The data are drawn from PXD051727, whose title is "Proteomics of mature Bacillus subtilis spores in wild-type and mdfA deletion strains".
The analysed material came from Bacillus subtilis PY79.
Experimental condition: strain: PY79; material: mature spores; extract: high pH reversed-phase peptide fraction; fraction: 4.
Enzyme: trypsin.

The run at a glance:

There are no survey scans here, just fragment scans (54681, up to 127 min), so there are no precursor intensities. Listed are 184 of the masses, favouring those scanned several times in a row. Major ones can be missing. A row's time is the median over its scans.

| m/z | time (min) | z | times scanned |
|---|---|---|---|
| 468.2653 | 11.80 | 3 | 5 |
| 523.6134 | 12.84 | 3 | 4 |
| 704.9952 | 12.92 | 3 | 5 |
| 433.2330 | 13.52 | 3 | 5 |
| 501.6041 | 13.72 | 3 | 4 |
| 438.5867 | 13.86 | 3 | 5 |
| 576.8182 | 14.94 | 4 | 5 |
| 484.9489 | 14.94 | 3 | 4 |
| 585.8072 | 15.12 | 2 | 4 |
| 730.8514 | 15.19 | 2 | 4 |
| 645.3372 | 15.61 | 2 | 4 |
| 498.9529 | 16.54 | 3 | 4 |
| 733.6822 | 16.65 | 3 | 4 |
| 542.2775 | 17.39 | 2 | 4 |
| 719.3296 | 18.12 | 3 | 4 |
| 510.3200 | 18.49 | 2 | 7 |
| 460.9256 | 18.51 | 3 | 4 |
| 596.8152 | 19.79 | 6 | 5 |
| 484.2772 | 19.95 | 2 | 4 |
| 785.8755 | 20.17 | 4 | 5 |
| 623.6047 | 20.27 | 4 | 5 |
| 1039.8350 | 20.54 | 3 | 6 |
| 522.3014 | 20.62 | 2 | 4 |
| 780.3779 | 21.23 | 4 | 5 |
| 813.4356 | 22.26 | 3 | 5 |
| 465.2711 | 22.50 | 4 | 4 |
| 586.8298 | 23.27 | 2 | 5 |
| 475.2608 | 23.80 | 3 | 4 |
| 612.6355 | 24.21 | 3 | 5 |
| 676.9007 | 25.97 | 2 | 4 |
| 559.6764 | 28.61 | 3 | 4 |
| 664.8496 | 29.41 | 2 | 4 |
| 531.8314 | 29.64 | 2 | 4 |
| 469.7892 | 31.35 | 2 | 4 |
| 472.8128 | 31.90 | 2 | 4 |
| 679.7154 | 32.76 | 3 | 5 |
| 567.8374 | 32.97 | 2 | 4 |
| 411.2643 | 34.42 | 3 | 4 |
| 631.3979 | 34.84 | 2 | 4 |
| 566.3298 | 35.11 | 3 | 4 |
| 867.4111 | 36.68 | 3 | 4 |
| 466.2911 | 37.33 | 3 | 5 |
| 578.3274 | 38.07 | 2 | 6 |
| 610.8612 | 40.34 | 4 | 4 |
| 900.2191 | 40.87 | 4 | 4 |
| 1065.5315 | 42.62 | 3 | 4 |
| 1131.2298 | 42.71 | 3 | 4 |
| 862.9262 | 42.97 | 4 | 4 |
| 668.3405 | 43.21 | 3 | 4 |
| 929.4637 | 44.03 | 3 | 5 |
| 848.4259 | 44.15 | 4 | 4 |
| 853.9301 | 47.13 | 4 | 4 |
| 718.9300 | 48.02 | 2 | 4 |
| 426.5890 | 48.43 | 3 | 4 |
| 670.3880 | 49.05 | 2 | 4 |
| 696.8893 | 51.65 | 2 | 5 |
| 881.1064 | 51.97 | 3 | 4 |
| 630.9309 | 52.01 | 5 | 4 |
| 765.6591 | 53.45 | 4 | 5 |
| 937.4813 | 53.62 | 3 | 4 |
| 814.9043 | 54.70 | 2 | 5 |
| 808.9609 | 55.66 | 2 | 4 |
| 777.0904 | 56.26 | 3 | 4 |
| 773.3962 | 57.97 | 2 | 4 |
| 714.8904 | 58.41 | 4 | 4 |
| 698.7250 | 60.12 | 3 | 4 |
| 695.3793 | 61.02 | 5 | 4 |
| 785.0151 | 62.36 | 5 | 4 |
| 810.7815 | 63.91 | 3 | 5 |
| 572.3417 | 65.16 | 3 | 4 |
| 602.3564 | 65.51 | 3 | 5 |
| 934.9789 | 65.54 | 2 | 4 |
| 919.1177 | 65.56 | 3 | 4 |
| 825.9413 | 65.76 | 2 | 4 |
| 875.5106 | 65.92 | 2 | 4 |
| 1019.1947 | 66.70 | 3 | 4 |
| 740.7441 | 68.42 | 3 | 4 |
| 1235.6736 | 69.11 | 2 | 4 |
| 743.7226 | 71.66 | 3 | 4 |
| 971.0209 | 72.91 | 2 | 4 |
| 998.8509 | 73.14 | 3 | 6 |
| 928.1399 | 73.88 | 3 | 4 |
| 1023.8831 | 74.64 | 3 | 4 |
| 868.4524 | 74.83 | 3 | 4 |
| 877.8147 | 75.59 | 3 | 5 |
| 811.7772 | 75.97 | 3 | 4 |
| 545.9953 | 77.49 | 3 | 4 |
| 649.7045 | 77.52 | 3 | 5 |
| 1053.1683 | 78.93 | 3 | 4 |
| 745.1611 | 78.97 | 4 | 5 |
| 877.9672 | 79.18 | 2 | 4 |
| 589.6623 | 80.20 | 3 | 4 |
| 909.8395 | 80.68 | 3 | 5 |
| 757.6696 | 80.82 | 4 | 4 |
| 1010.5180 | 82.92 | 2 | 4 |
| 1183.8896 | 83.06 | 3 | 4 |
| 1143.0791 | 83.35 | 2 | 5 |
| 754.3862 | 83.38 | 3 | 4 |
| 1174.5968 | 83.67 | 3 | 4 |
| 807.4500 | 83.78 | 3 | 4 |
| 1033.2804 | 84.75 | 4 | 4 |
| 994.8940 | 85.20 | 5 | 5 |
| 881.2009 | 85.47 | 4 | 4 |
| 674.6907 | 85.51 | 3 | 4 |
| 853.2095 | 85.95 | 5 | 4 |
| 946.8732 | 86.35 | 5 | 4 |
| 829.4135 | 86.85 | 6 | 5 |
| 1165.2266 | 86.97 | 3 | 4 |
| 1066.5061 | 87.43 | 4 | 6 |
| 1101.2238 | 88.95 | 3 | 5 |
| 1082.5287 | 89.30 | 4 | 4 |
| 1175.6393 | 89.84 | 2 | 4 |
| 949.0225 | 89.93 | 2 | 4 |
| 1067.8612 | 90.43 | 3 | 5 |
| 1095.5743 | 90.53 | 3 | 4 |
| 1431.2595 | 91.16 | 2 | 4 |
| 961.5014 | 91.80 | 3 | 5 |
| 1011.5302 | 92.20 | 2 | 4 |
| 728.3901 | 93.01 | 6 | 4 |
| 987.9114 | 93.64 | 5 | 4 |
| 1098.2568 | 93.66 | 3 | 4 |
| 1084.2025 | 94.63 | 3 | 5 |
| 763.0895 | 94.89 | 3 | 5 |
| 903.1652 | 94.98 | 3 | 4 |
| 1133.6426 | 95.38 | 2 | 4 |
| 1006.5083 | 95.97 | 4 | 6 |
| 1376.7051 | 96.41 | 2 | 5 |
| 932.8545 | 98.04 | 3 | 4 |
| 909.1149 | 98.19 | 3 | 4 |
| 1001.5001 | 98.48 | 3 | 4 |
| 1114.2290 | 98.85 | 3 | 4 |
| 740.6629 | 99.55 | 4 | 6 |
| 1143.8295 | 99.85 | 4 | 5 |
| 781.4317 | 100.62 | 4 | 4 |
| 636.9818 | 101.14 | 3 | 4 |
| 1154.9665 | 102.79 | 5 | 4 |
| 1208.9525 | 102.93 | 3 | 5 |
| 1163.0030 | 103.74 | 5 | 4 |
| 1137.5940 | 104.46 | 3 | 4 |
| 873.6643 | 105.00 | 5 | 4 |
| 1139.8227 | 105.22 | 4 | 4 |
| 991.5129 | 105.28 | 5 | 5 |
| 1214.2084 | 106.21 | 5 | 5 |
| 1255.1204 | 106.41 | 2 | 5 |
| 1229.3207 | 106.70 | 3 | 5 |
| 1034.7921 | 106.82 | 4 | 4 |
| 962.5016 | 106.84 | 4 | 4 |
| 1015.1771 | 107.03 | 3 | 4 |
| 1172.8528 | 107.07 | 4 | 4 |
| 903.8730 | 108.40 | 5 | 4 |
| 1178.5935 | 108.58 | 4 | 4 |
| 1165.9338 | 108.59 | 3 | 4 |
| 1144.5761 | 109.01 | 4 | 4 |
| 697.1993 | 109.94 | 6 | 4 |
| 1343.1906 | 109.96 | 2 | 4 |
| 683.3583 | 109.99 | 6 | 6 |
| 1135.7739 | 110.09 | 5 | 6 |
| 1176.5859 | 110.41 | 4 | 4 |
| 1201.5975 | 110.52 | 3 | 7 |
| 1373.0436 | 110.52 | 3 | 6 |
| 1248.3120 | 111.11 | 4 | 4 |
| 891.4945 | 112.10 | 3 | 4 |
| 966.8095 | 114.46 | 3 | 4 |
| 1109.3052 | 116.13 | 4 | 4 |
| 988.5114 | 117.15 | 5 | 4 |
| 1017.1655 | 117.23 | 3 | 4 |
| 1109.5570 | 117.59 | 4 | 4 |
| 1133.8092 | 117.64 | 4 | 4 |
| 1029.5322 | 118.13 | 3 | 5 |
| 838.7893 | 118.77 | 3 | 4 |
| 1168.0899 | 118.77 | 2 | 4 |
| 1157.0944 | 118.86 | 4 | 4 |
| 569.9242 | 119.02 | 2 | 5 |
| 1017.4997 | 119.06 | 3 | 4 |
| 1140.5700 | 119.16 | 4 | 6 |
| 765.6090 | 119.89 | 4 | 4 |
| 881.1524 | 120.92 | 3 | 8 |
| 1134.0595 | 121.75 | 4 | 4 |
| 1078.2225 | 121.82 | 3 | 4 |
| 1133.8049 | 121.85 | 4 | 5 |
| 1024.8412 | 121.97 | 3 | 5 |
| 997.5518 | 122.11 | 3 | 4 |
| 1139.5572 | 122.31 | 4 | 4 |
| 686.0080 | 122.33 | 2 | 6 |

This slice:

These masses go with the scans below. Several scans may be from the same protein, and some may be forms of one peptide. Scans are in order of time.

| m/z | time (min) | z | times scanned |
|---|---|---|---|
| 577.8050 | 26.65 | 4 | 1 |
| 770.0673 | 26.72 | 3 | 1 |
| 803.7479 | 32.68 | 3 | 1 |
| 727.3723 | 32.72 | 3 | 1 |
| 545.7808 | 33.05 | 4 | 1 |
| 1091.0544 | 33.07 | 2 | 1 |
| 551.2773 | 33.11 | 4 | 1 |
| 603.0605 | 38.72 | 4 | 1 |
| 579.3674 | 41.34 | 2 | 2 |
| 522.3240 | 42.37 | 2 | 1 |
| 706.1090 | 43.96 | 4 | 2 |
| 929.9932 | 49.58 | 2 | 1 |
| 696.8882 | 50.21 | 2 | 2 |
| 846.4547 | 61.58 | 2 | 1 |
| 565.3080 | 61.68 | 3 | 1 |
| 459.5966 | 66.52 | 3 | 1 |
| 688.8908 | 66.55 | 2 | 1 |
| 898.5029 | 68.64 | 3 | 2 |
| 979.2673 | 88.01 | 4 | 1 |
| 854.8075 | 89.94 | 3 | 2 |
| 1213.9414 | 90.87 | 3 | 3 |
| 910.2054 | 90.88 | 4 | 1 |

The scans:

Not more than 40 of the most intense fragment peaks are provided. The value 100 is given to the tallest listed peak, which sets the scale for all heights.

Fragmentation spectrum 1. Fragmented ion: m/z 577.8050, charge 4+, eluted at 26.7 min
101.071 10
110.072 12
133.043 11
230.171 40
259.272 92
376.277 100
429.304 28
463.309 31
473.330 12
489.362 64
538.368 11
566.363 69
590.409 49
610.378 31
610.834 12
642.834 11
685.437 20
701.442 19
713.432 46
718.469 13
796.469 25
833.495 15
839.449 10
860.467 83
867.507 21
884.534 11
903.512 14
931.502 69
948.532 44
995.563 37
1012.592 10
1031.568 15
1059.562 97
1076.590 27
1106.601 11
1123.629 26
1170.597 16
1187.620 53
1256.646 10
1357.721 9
Fragment assignments:
m/z 376.277: y1 +K(tmt)
m/z 489.362: y2 +L
m/z 590.409: y3 +T
m/z 718.469: y4 +Q
m/z 833.495: y5 +D
m/z 429.304: b2 +K(tmt)A
m/z 566.363: b3 +H
m/z 713.432: b4 +F
m/z 860.467: b5 +M(ox)
m/z 931.502: b6 +A
m/z 1059.562: b7 +Q
m/z 1187.620: b8 +Q
m/z 701.442: y4-17
m/z 796.469: b5-64
m/z 867.507: b6-64
m/z 995.563: b7-64
m/z 1123.629: b8-64
m/z 1170.597: b8-17
m/z 538.368: a3
m/z 685.437: a4
m/z 903.512: a6
m/z 1031.568: a7
m/z 101.071: imm(Q)
m/z 110.072: imm(H)
m/z 133.043: imm(C(cam))
m/z 230.171: whole tag
Candidate: K(tmt)AHFM(ox)AQQC(cam)QDQTLK(tmt) [good, 95%]
From: Uncharacterized protein YuzM (yuzM, C0H3R1)

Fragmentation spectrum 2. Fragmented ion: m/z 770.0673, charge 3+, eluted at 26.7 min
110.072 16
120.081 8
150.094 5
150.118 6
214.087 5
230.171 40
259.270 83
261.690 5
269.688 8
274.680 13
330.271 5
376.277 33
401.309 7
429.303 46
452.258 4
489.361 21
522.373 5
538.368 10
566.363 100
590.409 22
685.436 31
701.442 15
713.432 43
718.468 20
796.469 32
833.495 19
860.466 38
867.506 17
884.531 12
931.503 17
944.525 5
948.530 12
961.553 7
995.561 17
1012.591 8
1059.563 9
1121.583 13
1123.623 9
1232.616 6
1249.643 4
Same neutral mass as scan 1, at another charge and at about the same time. Shared peaks include that scan's b5, b6, b7, y1, y2, y3, y4 and y5.
Fragment assignments:
m/z 376.277: y1 +K(tmt)
m/z 489.361: y2 +L
m/z 590.409: y3 +T
m/z 718.468: y4 +Q
m/z 833.495: y5 +D
m/z 961.553: y6 +Q
m/z 1121.583: y7 +C(cam)
m/z 1249.643: y8 +Q
m/z 429.303: b2 +K(tmt)A
m/z 566.363: b3 +H
m/z 713.432: b4 +F
m/z 860.466: b5 +M(ox)
m/z 931.503: b6 +A
m/z 1059.563: b7 +Q
m/z 701.442: y4-17
m/z 944.525: y6-17
m/z 1232.616: y8-17
m/z 274.680: b3-18^2
m/z 796.469: b5-64
m/z 867.506: b6-64
m/z 995.561: b7-64
m/z 1123.623: b8-64
m/z 330.271: a1
m/z 401.309: a2
m/z 538.368: a3
m/z 685.436: a4
m/z 110.072: imm(H)
m/z 120.081: imm(F)
m/z 230.171: whole tag
Candidate: K(tmt)AHFM(ox)AQQC(cam)QDQTLK(tmt) [firm, 98%]
From: Uncharacterized protein YuzM (yuzM, C0H3R1)

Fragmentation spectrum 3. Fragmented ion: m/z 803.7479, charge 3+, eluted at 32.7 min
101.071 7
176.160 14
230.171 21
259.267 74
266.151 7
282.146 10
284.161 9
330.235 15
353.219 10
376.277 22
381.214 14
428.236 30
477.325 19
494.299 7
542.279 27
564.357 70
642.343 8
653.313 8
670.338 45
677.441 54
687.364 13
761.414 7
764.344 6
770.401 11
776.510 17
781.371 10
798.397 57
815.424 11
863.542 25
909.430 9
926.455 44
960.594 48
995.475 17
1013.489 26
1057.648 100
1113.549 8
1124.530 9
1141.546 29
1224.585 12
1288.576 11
Fragment assignments:
m/z 376.277: y1 +K(tmt)
m/z 477.325: y2 +T
m/z 564.357: y3 +S
m/z 677.441: y4 +I
m/z 776.510: y5 +V
m/z 863.542: y6 +S
m/z 960.594: y7 +P
m/z 1057.648: y8 +P
m/z 428.236: b2-64
m/z 542.279: b3-64
m/z 670.338: b4-64
m/z 798.397: b5-64
m/z 926.455: b6-64
m/z 1013.489: b7-64
m/z 1141.546: b8-64
m/z 1288.576: b9-64
m/z 266.151: internal-PSV-18
m/z 282.146: internal-PPS
m/z 284.161: internal-PSV
m/z 381.214: internal-PPSV
m/z 494.299: internal-PPSVI
m/z 101.071: imm(Q)
m/z 230.171: whole tag
Candidate: (tmt)-M(ox)DNQQQSQM(ox)PPSVISTK(tmt) [good, 90%]
From: Uncharacterized protein YuzM (yuzM, C0H3R1)

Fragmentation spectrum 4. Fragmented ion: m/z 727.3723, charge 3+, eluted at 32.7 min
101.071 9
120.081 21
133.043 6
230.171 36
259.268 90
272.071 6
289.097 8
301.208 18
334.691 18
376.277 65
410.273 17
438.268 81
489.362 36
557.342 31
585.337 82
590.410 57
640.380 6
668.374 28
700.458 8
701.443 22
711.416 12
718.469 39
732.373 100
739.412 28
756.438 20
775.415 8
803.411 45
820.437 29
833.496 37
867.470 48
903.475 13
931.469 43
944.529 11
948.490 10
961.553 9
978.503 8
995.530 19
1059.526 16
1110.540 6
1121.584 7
Compared with scan 2, this peptide measures about 128.09 Da lighter. The peaks in common include scan 2's y1, y2, y3, y4, y5, y6 and y7. Shifted by that mass: scan 2's b3 to 438.268 (b2 here), b4 to 585.337 (b3 here), b5 to 732.373 (b4 here), b6 to 803.411 (b5 here), b7 to 931.469 (b6 here).
Fragment assignments:
m/z 376.277: y1 +K(tmt)
m/z 489.362: y2 +L
m/z 590.410: y3 +T
m/z 718.469: y4 +Q
m/z 833.496: y5 +D
m/z 961.553: y6 +Q
m/z 1121.584: y7 +C(cam)
m/z 301.208: b1 +(tmt)-A
m/z 438.268: b2 +H
m/z 585.337: b3 +F
m/z 732.373: b4 +M(ox)
m/z 803.411: b5 +A
m/z 931.469: b6 +Q
m/z 1059.526: b7 +Q
m/z 700.458: y4-18
m/z 701.443: y4-17
m/z 944.529: y6-17
m/z 668.374: b4-64
m/z 739.412: b5-64
m/z 867.470: b6-64
m/z 995.530: b7-64
m/z 410.273: a2
m/z 557.342: a3
m/z 775.415: a5
m/z 903.475: a6
m/z 289.097: internal-QC(cam)
m/z 101.071: imm(Q)
m/z 120.081: imm(F)
m/z 133.043: imm(C(cam))
m/z 230.171: whole tag
Candidate: (tmt)-AHFM(ox)AQQC(cam)QDQTLK(tmt) [firm, 99%]
From: Uncharacterized protein YuzM (yuzM, C0H3R1)

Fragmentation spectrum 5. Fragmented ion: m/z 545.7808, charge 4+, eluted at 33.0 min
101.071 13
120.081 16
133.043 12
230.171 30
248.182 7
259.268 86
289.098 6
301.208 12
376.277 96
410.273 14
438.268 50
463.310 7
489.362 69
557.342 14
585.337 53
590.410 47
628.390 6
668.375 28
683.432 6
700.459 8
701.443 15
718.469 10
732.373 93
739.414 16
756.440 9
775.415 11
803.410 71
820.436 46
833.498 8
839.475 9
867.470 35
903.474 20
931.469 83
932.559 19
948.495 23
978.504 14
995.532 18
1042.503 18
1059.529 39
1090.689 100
Same neutral mass as scan 4, at another charge and at about the same time. Shared peaks include that scan's b5, b6, b7, y1, y2, y3, y4 and y5.
Fragment assignments:
m/z 376.277: y1 +K(tmt)
m/z 489.362: y2 +L
m/z 590.410: y3 +T
m/z 718.469: y4 +Q
m/z 833.498: y5 +D
m/z 301.208: b1 +(tmt)-A
m/z 438.268: b2 +H
m/z 585.337: b3 +F
m/z 732.373: b4 +M(ox)
m/z 803.410: b5 +A
m/z 931.469: b6 +Q
m/z 1059.529: b7 +Q
m/z 700.459: y4-18
m/z 701.443: y4-17
m/z 668.375: b4-64
m/z 739.414: b5-64
m/z 867.470: b6-64
m/z 995.532: b7-64
m/z 1042.503: b7-17
m/z 410.273: a2
m/z 557.342: a3
m/z 775.415: a5
m/z 903.474: a6
m/z 289.098: internal-QC(cam)
m/z 101.071: imm(Q)
m/z 120.081: imm(F)
m/z 133.043: imm(C(cam))
m/z 230.171: whole tag
Candidate: (tmt)-AHFM(ox)AQQC(cam)QDQTLK(tmt) [firm, 99%]
From: Uncharacterized protein YuzM (yuzM, C0H3R1)

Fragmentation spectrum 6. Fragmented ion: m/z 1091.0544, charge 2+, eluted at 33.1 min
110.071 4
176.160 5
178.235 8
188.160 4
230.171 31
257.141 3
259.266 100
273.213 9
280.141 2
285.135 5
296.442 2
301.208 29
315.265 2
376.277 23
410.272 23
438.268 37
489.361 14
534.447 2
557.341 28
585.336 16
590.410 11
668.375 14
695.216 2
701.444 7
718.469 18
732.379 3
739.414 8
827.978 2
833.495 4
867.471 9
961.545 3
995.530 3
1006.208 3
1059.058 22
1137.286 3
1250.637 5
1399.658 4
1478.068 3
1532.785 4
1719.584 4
Fragment assignments:
m/z 376.277: y1 +K(tmt)
m/z 489.361: y2 +L
m/z 590.410: y3 +T
m/z 718.469: y4 +Q
m/z 833.495: y5 +D
m/z 301.208: b1 +(tmt)-A
m/z 438.268: b2 +H
m/z 585.336: b3 +F
m/z 732.379: b4 +M(ox)
m/z 701.444: y4-17
m/z 668.375: b4-64
m/z 739.414: b5-64
m/z 867.471: b6-64
m/z 995.530: b7-64
m/z 273.213: a1
m/z 410.272: a2
m/z 557.341: a3
m/z 257.141: internal-HF-28
m/z 285.135: internal-HF
m/z 110.071: imm(H)
m/z 230.171: whole tag
Candidate: (tmt)-AHFM(ox)AQQC(cam)QDQTLK(tmt) picked at isotope +1 [good, 90%]; or (tmt)-AHFM(ox)AQQ(deam)C(cam)QDQTLK(tmt) [speculative, 5%]
Deamidation and a 13C precursor both add about 1 Da.
From: Uncharacterized protein YuzM (yuzM, C0H3R1)

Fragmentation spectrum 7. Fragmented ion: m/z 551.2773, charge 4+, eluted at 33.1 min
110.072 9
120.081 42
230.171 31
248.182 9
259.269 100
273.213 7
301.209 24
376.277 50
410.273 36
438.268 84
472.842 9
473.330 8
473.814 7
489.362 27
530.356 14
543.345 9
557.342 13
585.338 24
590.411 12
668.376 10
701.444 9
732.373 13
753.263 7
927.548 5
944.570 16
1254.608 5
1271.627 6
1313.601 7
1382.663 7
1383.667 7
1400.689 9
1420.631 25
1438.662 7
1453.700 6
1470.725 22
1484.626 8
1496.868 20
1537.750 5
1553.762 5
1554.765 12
Against scan 4, the neutral mass is about 21.99 Da heavier. Recurring here: that scan's b1, b2, b3, b4, y1, y2 and y3.
Fragment assignments:
m/z 376.277: y1 +K(tmt)
m/z 489.362: y2 +L
m/z 590.411: y3 +T
m/z 1271.627: y8
m/z 1470.725: y10 +AQ
m/z 301.209: b1 +(tmt)-A
m/z 438.268: b2 +H
m/z 585.338: b3 +F
m/z 732.373: b4 +M(ox)
m/z 1484.626: b10
m/z 701.444: y4-17
m/z 1254.608: y8-17
m/z 1382.663: y9-17
m/z 1453.700: y10-17
m/z 1553.762: y11-64
m/z 668.376: b4-64
m/z 1420.631: b10-64
m/z 273.213: a1
m/z 410.273: a2
m/z 557.342: a3
m/z 110.072: imm(H)
m/z 120.081: imm(F)
m/z 230.171: whole tag
m/z 1383.667: y9-17 iso1
Candidate: (tmt)-AHFM(ox)AQQC(cam)QDQTLK(tmt) plus a sodium ion in place of a proton (+21.982 Da), site not determined [good, 90%]
From: Uncharacterized protein YuzM (yuzM, C0H3R1)

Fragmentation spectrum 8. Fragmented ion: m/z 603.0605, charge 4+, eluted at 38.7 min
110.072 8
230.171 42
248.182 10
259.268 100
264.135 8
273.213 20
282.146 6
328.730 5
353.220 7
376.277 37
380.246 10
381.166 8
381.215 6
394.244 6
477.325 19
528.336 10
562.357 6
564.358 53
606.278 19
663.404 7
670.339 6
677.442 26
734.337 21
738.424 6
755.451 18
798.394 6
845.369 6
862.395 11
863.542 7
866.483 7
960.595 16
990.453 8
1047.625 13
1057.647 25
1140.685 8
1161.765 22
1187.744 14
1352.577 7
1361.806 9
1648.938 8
The same neutral mass as scan 3, in a different charge state, but 6 min later. Shared peaks include that scan's y1, y2, y3, y4, y6, y7 and y8.
Fragment assignments:
m/z 376.277: y1 +K(tmt)
m/z 477.325: y2 +T
m/z 564.358: y3 +S
m/z 677.442: y4 +I
m/z 863.542: y6 +SV
m/z 960.595: y7 +P
m/z 1057.647: y8 +P
m/z 606.278: b3 +(tmt)-M(ox)DN
m/z 734.337: b4 +Q
m/z 862.395: b5 +Q
m/z 990.453: b6 +Q
m/z 1352.577: b9 +SQM(ox)
m/z 380.246: y5-17^2
m/z 1140.685: y9-64
m/z 670.339: b4-64
m/z 798.394: b5-64
m/z 845.369: b5-17
m/z 264.135: internal-PPS-18
m/z 282.146: internal-PPS
m/z 381.215: internal-PPSV
m/z 230.171: whole tag
Candidate: (tmt)-M(ox)DNQQQSQM(ox)PPSVISTK(tmt) [firm, 99%]
From: Uncharacterized protein YuzM (yuzM, C0H3R1)

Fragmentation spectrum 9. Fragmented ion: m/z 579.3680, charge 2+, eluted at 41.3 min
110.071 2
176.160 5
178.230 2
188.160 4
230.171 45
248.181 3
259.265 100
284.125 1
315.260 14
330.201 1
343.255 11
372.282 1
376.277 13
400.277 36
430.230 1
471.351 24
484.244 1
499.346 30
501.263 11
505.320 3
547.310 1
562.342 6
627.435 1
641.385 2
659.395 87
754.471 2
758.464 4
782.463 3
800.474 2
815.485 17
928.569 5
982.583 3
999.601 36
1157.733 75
Fragment assignments:
m/z 376.277: y1 +K(tmt)
m/z 505.320: y2 +E
m/z 562.342: y3 +G
m/z 659.395: y4 +P
m/z 330.201: y4^2
m/z 758.464: y5 +V
m/z 815.485: y6 +G
m/z 343.255: b1 +(tmt)-I
m/z 400.277: b2 +G
m/z 499.346: b3 +V
m/z 782.463: b6 +PGE
m/z 641.385: y4-18
m/z 315.260: a1
m/z 372.282: a2
m/z 471.351: a3
m/z 754.471: a6
m/z 1157.733: prec
m/z 284.125: internal-PGE
m/z 230.171: whole tag
Candidate: (tmt)-IGVPGEK(tmt) [firm, 99%]
From: Thioredoxin reductase (trxB, P80880)

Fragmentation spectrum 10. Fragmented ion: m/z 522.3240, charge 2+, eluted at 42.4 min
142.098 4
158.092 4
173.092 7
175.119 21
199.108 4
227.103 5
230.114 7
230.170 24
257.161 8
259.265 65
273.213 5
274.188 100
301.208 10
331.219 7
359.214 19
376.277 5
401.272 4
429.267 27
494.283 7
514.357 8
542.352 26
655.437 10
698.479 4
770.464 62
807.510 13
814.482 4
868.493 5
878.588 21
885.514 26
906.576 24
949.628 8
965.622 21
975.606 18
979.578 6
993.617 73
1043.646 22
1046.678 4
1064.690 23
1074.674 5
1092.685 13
Fragment assignments:
m/z 175.119: y1 +R
m/z 274.188: y2 +V
m/z 301.208: b1 +(tmt)-A
m/z 429.267: b2 +Q
m/z 542.352: b3 +L
m/z 655.437: b4 +I
m/z 770.464: b5 +D
m/z 158.092: y1-17
m/z 257.161: y2-17
m/z 273.213: a1
m/z 401.272: a2
m/z 514.357: a3
m/z 1043.646: prec
m/z 230.170: whole tag
Candidate: (tmt)-AQLIDVR [firm, 99%]
From: Uncharacterized protein YqhL (yqhL, P54510)

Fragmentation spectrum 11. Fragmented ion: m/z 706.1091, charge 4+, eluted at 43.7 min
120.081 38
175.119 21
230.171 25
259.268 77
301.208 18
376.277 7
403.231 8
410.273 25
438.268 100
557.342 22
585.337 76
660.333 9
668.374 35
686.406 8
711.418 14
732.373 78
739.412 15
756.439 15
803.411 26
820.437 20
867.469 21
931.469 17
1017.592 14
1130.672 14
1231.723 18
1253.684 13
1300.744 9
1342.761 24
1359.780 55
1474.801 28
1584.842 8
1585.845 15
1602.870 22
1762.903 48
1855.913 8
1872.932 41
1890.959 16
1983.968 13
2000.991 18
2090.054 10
Relative to scan 4, this peptide measures about 641.31 Da heavier. The peaks in common include that scan's b1, b2, b3, b4, b5 and b6. Shifted by that mass: scan 4's y1 to 1017.592 (y6 here), y2 to 1130.672 (y7 here), y3 to 1231.723 (y8 here), y4 to 1359.780 (y9 here), y5 to 1474.801 (y10 here).
Fragment assignments:
m/z 175.119: y1 +R
m/z 403.231: y3 +LD
m/z 660.333: y5 +QE
m/z 1017.592: y6 +K(tmt)
m/z 1130.672: y7 +L
m/z 1231.723: y8 +T
m/z 1359.780: y9 +Q
m/z 1474.801: y10 +D
m/z 1602.870: y11 +Q
m/z 1762.903: y12 +C(cam)
m/z 1890.959: y13 +Q
m/z 2090.054: y15 +AQ
m/z 301.208: b1 +(tmt)-A
m/z 438.268: b2 +H
m/z 585.337: b3 +F
m/z 732.373: b4 +M(ox)
m/z 803.411: b5 +A
m/z 931.469: b6 +Q
m/z 1342.761: y9-17
m/z 1585.845: y11-17
m/z 2000.991: y14-18
m/z 668.374: b4-64
m/z 739.412: b5-64
m/z 867.469: b6-64
m/z 410.273: a2
m/z 557.342: a3
m/z 120.081: imm(F)
m/z 230.171: whole tag
Candidate: (tmt)-AHFM(ox)AQQC(cam)QDQTLK(tmt)QELDR [firm, 99%]
From: Uncharacterized protein YuzM (yuzM, C0H3R1)

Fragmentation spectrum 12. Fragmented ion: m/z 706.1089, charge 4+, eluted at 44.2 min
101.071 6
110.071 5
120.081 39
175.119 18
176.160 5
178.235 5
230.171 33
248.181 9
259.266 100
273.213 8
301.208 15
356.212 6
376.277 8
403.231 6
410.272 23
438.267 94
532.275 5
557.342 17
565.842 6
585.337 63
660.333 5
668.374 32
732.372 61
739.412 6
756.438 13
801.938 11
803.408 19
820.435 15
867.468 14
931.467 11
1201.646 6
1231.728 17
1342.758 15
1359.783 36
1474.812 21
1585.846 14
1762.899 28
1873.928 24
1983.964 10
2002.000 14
The same precursor as scan 11. The peaks in common include that scan's b6, y1, y3, y5, y8, y9, y10 and y12.
Fragment assignments:
m/z 175.119: y1 +R
m/z 403.231: y3 +LD
m/z 532.275: y4 +E
m/z 660.333: y5 +Q
m/z 565.842: y7^2 +LK(tmt)
m/z 1231.728: y8 +T
m/z 1359.783: y9 +Q
m/z 1474.812: y10 +D
m/z 801.938: y11^2 +Q
m/z 1762.899: y12 +C(cam)
m/z 301.208: b1 +(tmt)-A
m/z 438.267: b2 +H
m/z 585.337: b3 +F
m/z 732.372: b4 +M(ox)
m/z 803.408: b5 +A
m/z 931.467: b6 +Q
m/z 1342.758: y9-17
m/z 1585.846: y11-17
m/z 1873.928: y13-17
m/z 2002.000: y14-17
m/z 668.374: b4-64
m/z 739.412: b5-64
m/z 867.468: b6-64
m/z 273.213: a1
m/z 410.272: a2
m/z 557.342: a3
m/z 101.071: imm(Q)
m/z 110.071: imm(H)
m/z 120.081: imm(F)
m/z 230.171: whole tag
Candidate: (tmt)-AHFM(ox)AQQC(cam)QDQTLK(tmt)QELDR [firm, 99%]
From: Uncharacterized protein YuzM (yuzM, C0H3R1)

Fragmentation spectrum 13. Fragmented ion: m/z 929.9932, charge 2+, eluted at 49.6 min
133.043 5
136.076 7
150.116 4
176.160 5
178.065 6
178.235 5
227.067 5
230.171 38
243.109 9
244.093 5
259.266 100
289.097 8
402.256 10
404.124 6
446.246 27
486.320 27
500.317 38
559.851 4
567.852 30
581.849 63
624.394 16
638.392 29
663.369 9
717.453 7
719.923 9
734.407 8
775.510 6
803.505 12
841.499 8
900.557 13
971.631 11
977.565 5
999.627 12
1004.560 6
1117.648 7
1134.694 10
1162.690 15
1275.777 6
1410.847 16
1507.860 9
Fragment assignments:
m/z 446.246: b2 +(tmt)-TD
m/z 803.505: b3 +K(tmt)
m/z 900.557: b4 +P
m/z 999.627: b5 +V
m/z 500.317: b5^2
m/z 1162.690: b6 +Y
m/z 581.849: b6^2
m/z 1275.777: b7 +L
m/z 638.392: b7^2
m/z 719.923: b8^2 +Y
m/z 243.109: y2-18
m/z 244.093: y2-17
m/z 404.124: y3-17
m/z 775.510: a3
m/z 971.631: a5
m/z 1134.694: a6
m/z 289.097: internal-C(cam)Q
m/z 717.453: internal-K(tmt)PVY
m/z 133.043: imm(C(cam))
m/z 136.076: imm(Y)
m/z 230.171: whole tag
Candidate: (tmt)-TDK(tmt)PVYLYC(cam)QN [firm, 99%]
From: Uncharacterized protein YqhL (yqhL, P54510)

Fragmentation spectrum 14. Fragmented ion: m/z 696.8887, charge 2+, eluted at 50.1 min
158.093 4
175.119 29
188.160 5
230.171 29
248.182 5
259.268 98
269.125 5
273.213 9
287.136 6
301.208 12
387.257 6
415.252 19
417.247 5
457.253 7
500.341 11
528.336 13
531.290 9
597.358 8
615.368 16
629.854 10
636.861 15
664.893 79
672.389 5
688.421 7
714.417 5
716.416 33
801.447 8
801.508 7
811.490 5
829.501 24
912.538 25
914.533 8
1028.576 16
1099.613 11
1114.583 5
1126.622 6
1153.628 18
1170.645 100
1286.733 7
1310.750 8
Fragment assignments:
m/z 175.119: y1 +R
m/z 417.247: y3 +IE
m/z 301.208: b1 +(tmt)-A
m/z 415.252: b2 +N
m/z 528.336: b3 +L
m/z 615.368: b4 +S
m/z 716.416: b5 +T
m/z 829.501: b6 +L
m/z 158.093: y1-17
m/z 287.136: y2-17
m/z 714.417: y6-64
m/z 801.447: y7-64
m/z 914.533: y8-64
m/z 1028.576: y9-64
m/z 597.358: b4-18
m/z 811.490: b6-18
m/z 912.538: b7-64
m/z 273.213: a1
m/z 387.257: a2
m/z 500.341: a3
m/z 688.421: a5
m/z 801.508: a6
m/z 664.893: prec-64^2
m/z 230.171: whole tag
Candidate: (tmt)-ANLSTLM(ox)IER [firm, 99%]
From: Thioredoxin reductase (trxB, P80880)

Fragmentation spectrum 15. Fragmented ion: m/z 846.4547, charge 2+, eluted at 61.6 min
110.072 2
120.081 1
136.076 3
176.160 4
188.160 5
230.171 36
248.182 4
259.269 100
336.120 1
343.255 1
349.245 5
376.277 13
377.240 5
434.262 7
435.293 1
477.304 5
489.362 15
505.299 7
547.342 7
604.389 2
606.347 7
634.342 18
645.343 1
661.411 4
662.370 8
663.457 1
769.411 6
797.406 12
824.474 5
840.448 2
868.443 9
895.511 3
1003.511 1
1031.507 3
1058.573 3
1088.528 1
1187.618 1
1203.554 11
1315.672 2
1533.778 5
Fragment assignments:
m/z 376.277: y1 +K(tmt)
m/z 489.362: y2 +I
m/z 604.389: y3 +D
m/z 661.411: y4 +G
m/z 824.474: y5 +Y
m/z 895.511: y6 +A
m/z 1058.573: y7 +Y
m/z 1187.618: y8 +E
m/z 1315.672: y10 +GA
m/z 377.240: b1 +(tmt)-F
m/z 434.262: b2 +G
m/z 505.299: b3 +A
m/z 634.342: b4 +E
m/z 797.406: b5 +Y
m/z 868.443: b6 +A
m/z 1031.507: b7 +Y
m/z 1088.528: b8 +G
m/z 1203.554: b9 +D
m/z 349.245: a1
m/z 477.304: a3
m/z 606.347: a4
m/z 769.411: a5
m/z 840.448: a6
m/z 1003.511: a7
m/z 336.120: internal-YGD
m/z 120.081: imm(F)
m/z 136.076: imm(Y)
m/z 230.171: whole tag
Candidate: (tmt)-FGAEYAYGDIK(tmt) [firm, 99%]
From: Thioredoxin reductase (trxB, P80880)

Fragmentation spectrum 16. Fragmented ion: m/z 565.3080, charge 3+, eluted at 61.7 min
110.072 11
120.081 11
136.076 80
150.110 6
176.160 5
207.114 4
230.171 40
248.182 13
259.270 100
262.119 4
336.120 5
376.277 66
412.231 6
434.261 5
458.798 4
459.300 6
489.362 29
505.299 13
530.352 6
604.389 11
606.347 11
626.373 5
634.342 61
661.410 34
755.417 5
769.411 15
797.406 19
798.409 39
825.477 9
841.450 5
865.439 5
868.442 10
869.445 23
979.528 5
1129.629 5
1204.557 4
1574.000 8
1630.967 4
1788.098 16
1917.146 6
Fragment assignments:
m/z 376.277: y1 +K(tmt)
m/z 489.362: y2 +I
m/z 604.389: y3 +D
m/z 661.410: y4 +G
m/z 434.261: b2 +(tmt)-FG
m/z 505.299: b3 +A
m/z 634.342: b4 +E
m/z 797.406: b5 +Y
m/z 868.442: b6 +A
m/z 606.347: a4
m/z 769.411: a5
m/z 336.120: internal-YGD
m/z 120.081: imm(F)
m/z 136.076: imm(Y)
m/z 230.171: whole tag
m/z 798.409: b5 iso1
m/z 869.445: b6 iso1
Candidate: (tmt)-FGAEYAYGDIK(tmt) picked at isotope +2 [firm, 99%]
From: Thioredoxin reductase (trxB, P80880)

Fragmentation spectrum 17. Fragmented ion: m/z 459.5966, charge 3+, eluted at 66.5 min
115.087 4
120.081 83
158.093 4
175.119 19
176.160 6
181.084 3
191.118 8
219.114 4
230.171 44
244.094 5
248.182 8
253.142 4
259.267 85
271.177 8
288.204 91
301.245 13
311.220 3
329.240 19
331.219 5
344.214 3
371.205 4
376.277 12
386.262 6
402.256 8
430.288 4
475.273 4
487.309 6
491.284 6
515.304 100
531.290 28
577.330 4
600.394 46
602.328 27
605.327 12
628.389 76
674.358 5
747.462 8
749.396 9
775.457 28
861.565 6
Fragment assignments:
m/z 175.119: y1 +R
m/z 288.204: y2 +I
m/z 531.290: y5 +AGD
m/z 602.328: y6 +A
m/z 749.396: y7 +F
m/z 329.240: b1 +(tmt)-V
m/z 515.304: b3 +EG
m/z 628.389: b4 +I
m/z 775.457: b5 +F
m/z 158.093: y1-17
m/z 271.177: y2-17
m/z 301.245: a1
m/z 430.288: a2
m/z 487.309: a3
m/z 600.394: a4
m/z 747.462: a5
m/z 191.118: internal-FA-28
m/z 219.114: internal-FA
m/z 244.094: internal-AGD
m/z 120.081: imm(F)
m/z 230.171: whole tag
Candidate: (tmt)-VEGIFAAGDIR [firm, 98%]
From: Thioredoxin reductase (trxB, P80880)

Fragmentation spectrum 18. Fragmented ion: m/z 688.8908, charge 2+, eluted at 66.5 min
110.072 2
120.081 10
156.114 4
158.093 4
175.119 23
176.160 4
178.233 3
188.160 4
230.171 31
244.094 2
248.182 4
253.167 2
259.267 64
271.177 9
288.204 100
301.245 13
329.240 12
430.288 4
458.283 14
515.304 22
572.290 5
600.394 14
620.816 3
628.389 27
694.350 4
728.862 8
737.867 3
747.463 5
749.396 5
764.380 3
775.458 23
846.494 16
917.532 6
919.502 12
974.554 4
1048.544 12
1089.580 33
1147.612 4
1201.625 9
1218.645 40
Same neutral mass as scan 17, in a different charge state and at about the same time. Shared peaks include that scan's b1, b3, b4, b5, y1, y2 and y7.
Fragment assignments:
m/z 175.119: y1 +R
m/z 288.204: y2 +I
m/z 749.396: y7
m/z 919.502: y9 +GI
m/z 1048.544: y10 +E
m/z 329.240: b1 +(tmt)-V
m/z 458.283: b2 +E
m/z 515.304: b3 +G
m/z 628.389: b4 +I
m/z 775.458: b5 +F
m/z 846.494: b6 +A
m/z 917.532: b7 +A
m/z 974.554: b8 +G
m/z 1089.580: b9 +D
m/z 158.093: y1-17
m/z 271.177: y2-17
m/z 301.245: a1
m/z 430.288: a2
m/z 600.394: a4
m/z 747.463: a5
m/z 244.094: internal-AGD
m/z 120.081: imm(F)
m/z 230.171: whole tag
Candidate: (tmt)-VEGIFAAGDIR [firm, 99%]
From: Thioredoxin reductase (trxB, P80880)

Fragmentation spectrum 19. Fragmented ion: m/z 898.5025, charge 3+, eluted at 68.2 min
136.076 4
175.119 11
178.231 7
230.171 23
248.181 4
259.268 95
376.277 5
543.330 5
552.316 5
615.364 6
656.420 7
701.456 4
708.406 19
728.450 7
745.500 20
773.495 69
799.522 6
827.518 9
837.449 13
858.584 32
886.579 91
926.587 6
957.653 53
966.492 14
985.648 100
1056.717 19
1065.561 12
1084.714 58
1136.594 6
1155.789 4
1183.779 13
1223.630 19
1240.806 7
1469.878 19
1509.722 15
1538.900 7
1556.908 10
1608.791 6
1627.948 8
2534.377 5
Fragment assignments:
m/z 175.119: y1 +R
m/z 552.316: y4 +YLT
m/z 708.406: y6 +GV
m/z 837.449: y7 +E
m/z 966.492: y8 +E
m/z 1065.561: y9 +V
m/z 1136.594: y10 +A
m/z 1223.630: y11 +S
m/z 1509.722: y15
m/z 1608.791: y16 +V
m/z 773.495: b3 +(tmt)-GK(tmt)E
m/z 886.579: b4 +L
m/z 985.648: b5 +V
m/z 1084.714: b6 +V
m/z 1183.779: b7 +V
m/z 1240.806: b8 +G
m/z 1469.878: b11 +GGD
m/z 1556.908: b12 +S
m/z 1627.948: b13 +A
m/z 1538.900: b12-18
m/z 745.500: a3
m/z 858.584: a4
m/z 957.653: a5
m/z 1056.717: a6
m/z 1155.789: a7
m/z 136.076: imm(Y)
m/z 230.171: whole tag
Candidate: (tmt)-GK(tmt)ELVVVGGGDSAVEEGVYLTR picked at isotope +1 [firm, 99%]
From: Thioredoxin reductase (trxB, P80880)

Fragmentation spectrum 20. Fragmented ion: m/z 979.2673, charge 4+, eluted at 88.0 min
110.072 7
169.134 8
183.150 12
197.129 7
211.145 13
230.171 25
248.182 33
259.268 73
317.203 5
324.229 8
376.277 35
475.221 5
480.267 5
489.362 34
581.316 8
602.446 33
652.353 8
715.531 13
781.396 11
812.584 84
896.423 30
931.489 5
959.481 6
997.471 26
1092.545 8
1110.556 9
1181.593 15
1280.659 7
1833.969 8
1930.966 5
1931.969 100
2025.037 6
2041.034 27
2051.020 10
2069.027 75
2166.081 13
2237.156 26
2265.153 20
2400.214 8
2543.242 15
Fragment assignments: nothing assigned
Candidate: none found

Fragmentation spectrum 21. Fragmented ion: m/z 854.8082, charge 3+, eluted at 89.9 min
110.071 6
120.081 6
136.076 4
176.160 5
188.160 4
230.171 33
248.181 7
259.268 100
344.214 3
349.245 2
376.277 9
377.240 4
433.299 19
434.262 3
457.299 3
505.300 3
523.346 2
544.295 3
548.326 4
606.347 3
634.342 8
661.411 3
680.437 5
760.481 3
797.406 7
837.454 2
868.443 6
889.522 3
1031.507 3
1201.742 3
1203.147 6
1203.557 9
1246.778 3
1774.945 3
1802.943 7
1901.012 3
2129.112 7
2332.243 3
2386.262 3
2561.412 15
Against scan 15, this peptide measures about 870.51 Da heavier. Shared peaks include that scan's b2, b3, b4, b5, b6, b7, b9 and y1.
Fragment assignments:
m/z 376.277: y1 +K(tmt)
m/z 433.299: y2 +G
m/z 548.326: y3 +D
m/z 661.411: y4 +I
m/z 760.481: y5 +V
m/z 889.522: y6 +E
m/z 1246.778: y7 +K(tmt)
m/z 680.437: y8^2 +I
m/z 377.240: b1 +(tmt)-F
m/z 434.262: b2 +G
m/z 505.300: b3 +A
m/z 634.342: b4 +E
m/z 797.406: b5 +Y
m/z 868.443: b6 +A
m/z 1031.507: b7 +Y
m/z 1203.557: b9 +GD
m/z 837.454: b11^2 +IK(tmt)
m/z 1802.943: b12 +E
m/z 349.245: a1
m/z 606.347: a4
m/z 1774.945: a12
m/z 120.081: imm(F)
m/z 136.076: imm(Y)
m/z 230.171: whole tag
Candidate: (tmt)-FGAEYAYGDIK(tmt)EVIDGK(tmt) [firm, 99%]
From: Thioredoxin reductase (trxB, P80880)

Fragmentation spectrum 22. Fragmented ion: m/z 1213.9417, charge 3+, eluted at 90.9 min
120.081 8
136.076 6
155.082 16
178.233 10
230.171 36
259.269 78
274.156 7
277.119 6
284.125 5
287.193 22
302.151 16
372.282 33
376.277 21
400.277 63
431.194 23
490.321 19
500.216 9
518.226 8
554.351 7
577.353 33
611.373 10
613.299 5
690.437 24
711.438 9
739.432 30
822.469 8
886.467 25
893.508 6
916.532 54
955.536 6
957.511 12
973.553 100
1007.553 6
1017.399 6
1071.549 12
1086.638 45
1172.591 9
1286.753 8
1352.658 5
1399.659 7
Fragment assignments:
m/z 376.277: y1 +K(tmt)
m/z 490.321: y2 +N
m/z 577.353: y3 +S
m/z 690.437: y4 +L
m/z 916.532: y6 +PE
m/z 973.553: y7 +G
m/z 1086.638: y8 +L
m/z 1286.753: y10 +SI
m/z 287.193: b1 +(tmt)-G
m/z 400.277: b2 +I
m/z 554.351: b4 +PG
m/z 611.373: b5 +G
m/z 739.432: b6 +Q
m/z 886.467: b7 +M(ox)
m/z 957.511: b8 +A
m/z 1071.549: b9 +N
m/z 1172.591: b10 +T
m/z 955.536: y7-18
m/z 822.469: b7-64
m/z 893.508: b8-64
m/z 1007.553: b9-64
m/z 372.282: a2
m/z 711.438: a6
m/z 155.082: internal-PG
m/z 277.119: internal-FE
m/z 284.125: internal-GPE
m/z 302.151: internal-PGF
m/z 431.194: internal-PGFE
m/z 518.226: internal-PGFES
m/z 120.081: imm(F)
m/z 136.076: imm(Y)
m/z 230.171: whole tag
Candidate: (tmt)-GIPGGQM(ox)ANTEDVENYPGFESILGPELSNK(tmt) picked at isotope +2 [good, 85%]; or (tmt)-GIPGGQM(ox)ANTEDVEN(deam)YPGFESILGPELSNK(tmt) picked at isotope +1 [speculative, 15%]
Deamidation and a 13C precursor both add about 1 Da.
From: Thioredoxin reductase (trxB, P80880)

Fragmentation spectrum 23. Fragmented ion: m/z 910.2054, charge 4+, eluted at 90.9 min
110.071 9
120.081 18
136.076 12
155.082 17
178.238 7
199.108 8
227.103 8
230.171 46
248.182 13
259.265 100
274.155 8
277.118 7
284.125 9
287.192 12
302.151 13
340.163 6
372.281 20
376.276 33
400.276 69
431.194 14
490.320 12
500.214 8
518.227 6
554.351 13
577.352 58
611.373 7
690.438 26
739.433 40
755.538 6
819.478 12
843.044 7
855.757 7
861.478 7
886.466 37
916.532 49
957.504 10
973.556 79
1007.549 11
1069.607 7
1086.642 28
Fragment assignments:
m/z 376.276: y1 +K(tmt)
m/z 490.320: y2 +N
m/z 577.352: y3 +S
m/z 690.438: y4 +L
m/z 819.478: y5 +E
m/z 916.532: y6 +P
m/z 973.556: y7 +G
m/z 1086.642: y8 +L
m/z 287.192: b1 +(tmt)-G
m/z 400.276: b2 +I
m/z 554.351: b4 +PG
m/z 611.373: b5 +G
m/z 739.433: b6 +Q
m/z 886.466: b7 +M(ox)
m/z 957.504: b8 +A
m/z 1069.607: y8-17
m/z 1007.549: b9-64
m/z 372.281: a2
m/z 155.082: internal-PG
m/z 199.108: internal-PE-28
m/z 227.103: internal-PE
m/z 277.118: internal-FE
m/z 284.125: internal-GPE
m/z 302.151: internal-PGF
m/z 340.163: internal-PGGQ
m/z 431.194: internal-PGFE
m/z 518.227: internal-PGFES
m/z 120.081: imm(F)
m/z 136.076: imm(Y)
m/z 230.171: whole tag
Candidate: (tmt)-GIPGGQM(ox)ANTEDVENYPGFESILGPELSNK(tmt) [firm, 99%]
From: Thioredoxin reductase (trxB, P80880)

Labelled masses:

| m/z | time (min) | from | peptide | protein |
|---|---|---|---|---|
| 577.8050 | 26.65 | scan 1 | K(tmt)AHFM(ox)AQQC(cam)QDQTLK(tmt) | yuzM |
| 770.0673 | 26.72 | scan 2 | K(tmt)AHFM(ox)AQQC(cam)QDQTLK(tmt) | yuzM |
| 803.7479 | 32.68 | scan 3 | (tmt)-M(ox)DNQQQSQM(ox)PPSVISTK(tmt) | yuzM |
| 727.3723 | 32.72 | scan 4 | (tmt)-AHFM(ox)AQQC(cam)QDQTLK(tmt) | yuzM |
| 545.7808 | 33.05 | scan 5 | (tmt)-AHFM(ox)AQQC(cam)QDQTLK(tmt) | yuzM |
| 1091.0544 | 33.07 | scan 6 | (tmt)-AHFM(ox)AQQC(cam)QDQTLK(tmt) picked at isotope +1 | yuzM |
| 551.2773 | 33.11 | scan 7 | (tmt)-AHFM(ox)AQQC(cam)QDQTLK(tmt) with a sodium ion in place of a proton (+21.982 Da) (unlocalised) | yuzM |
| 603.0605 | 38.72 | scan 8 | (tmt)-M(ox)DNQQQSQM(ox)PPSVISTK(tmt) | yuzM |
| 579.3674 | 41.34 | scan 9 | (tmt)-IGVPGEK(tmt) | trxB |
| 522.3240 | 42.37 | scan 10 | (tmt)-AQLIDVR | yqhL |
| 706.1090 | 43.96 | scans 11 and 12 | (tmt)-AHFM(ox)AQQC(cam)QDQTLK(tmt)QELDR | yuzM |
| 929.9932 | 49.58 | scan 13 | (tmt)-TDK(tmt)PVYLYC(cam)QN | yqhL |
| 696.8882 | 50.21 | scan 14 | (tmt)-ANLSTLM(ox)IER | trxB |
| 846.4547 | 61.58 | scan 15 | (tmt)-FGAEYAYGDIK(tmt) | trxB |
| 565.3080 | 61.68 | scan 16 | (tmt)-FGAEYAYGDIK(tmt) picked at isotope +2 | trxB |
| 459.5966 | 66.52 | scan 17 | (tmt)-VEGIFAAGDIR | trxB |
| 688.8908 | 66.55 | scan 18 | (tmt)-VEGIFAAGDIR | trxB |
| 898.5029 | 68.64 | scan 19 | (tmt)-GK(tmt)ELVVVGGGDSAVEEGVYLTR picked at isotope +1 | trxB |
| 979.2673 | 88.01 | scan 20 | no label | - |
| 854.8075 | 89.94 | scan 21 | (tmt)-FGAEYAYGDIK(tmt)EVIDGK(tmt) | trxB |
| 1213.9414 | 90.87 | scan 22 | (tmt)-GIPGGQM(ox)ANTEDVENYPGFESILGPELSNK(tmt) picked at isotope +2 | trxB |
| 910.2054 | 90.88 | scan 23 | (tmt)-GIPGGQM(ox)ANTEDVENYPGFESILGPELSNK(tmt) | trxB |

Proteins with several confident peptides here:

- Scans 1, 2, 3, 4, 5, 6, 7, 8, 11 and 12: 4 peptides of Uncharacterized protein YuzM (yuzM, C0H3R1). These scans cover residues 1-17 and 35-54 of its 81 residues.
- Scans 9, 14, 15, 16, 17, 18, 19, 21, 22 and 23: 7 peptides of Thioredoxin reductase (trxB, P80880). These scans cover residues 28-67, 75-91, 119-125, 145-166 and 270-280 of its 316 residues.
- Scans 10 and 13: 2 peptides of Uncharacterized protein YqhL (yqhL, P54510). These scans cover residues 43-49 and 79-89 of its 126 residues.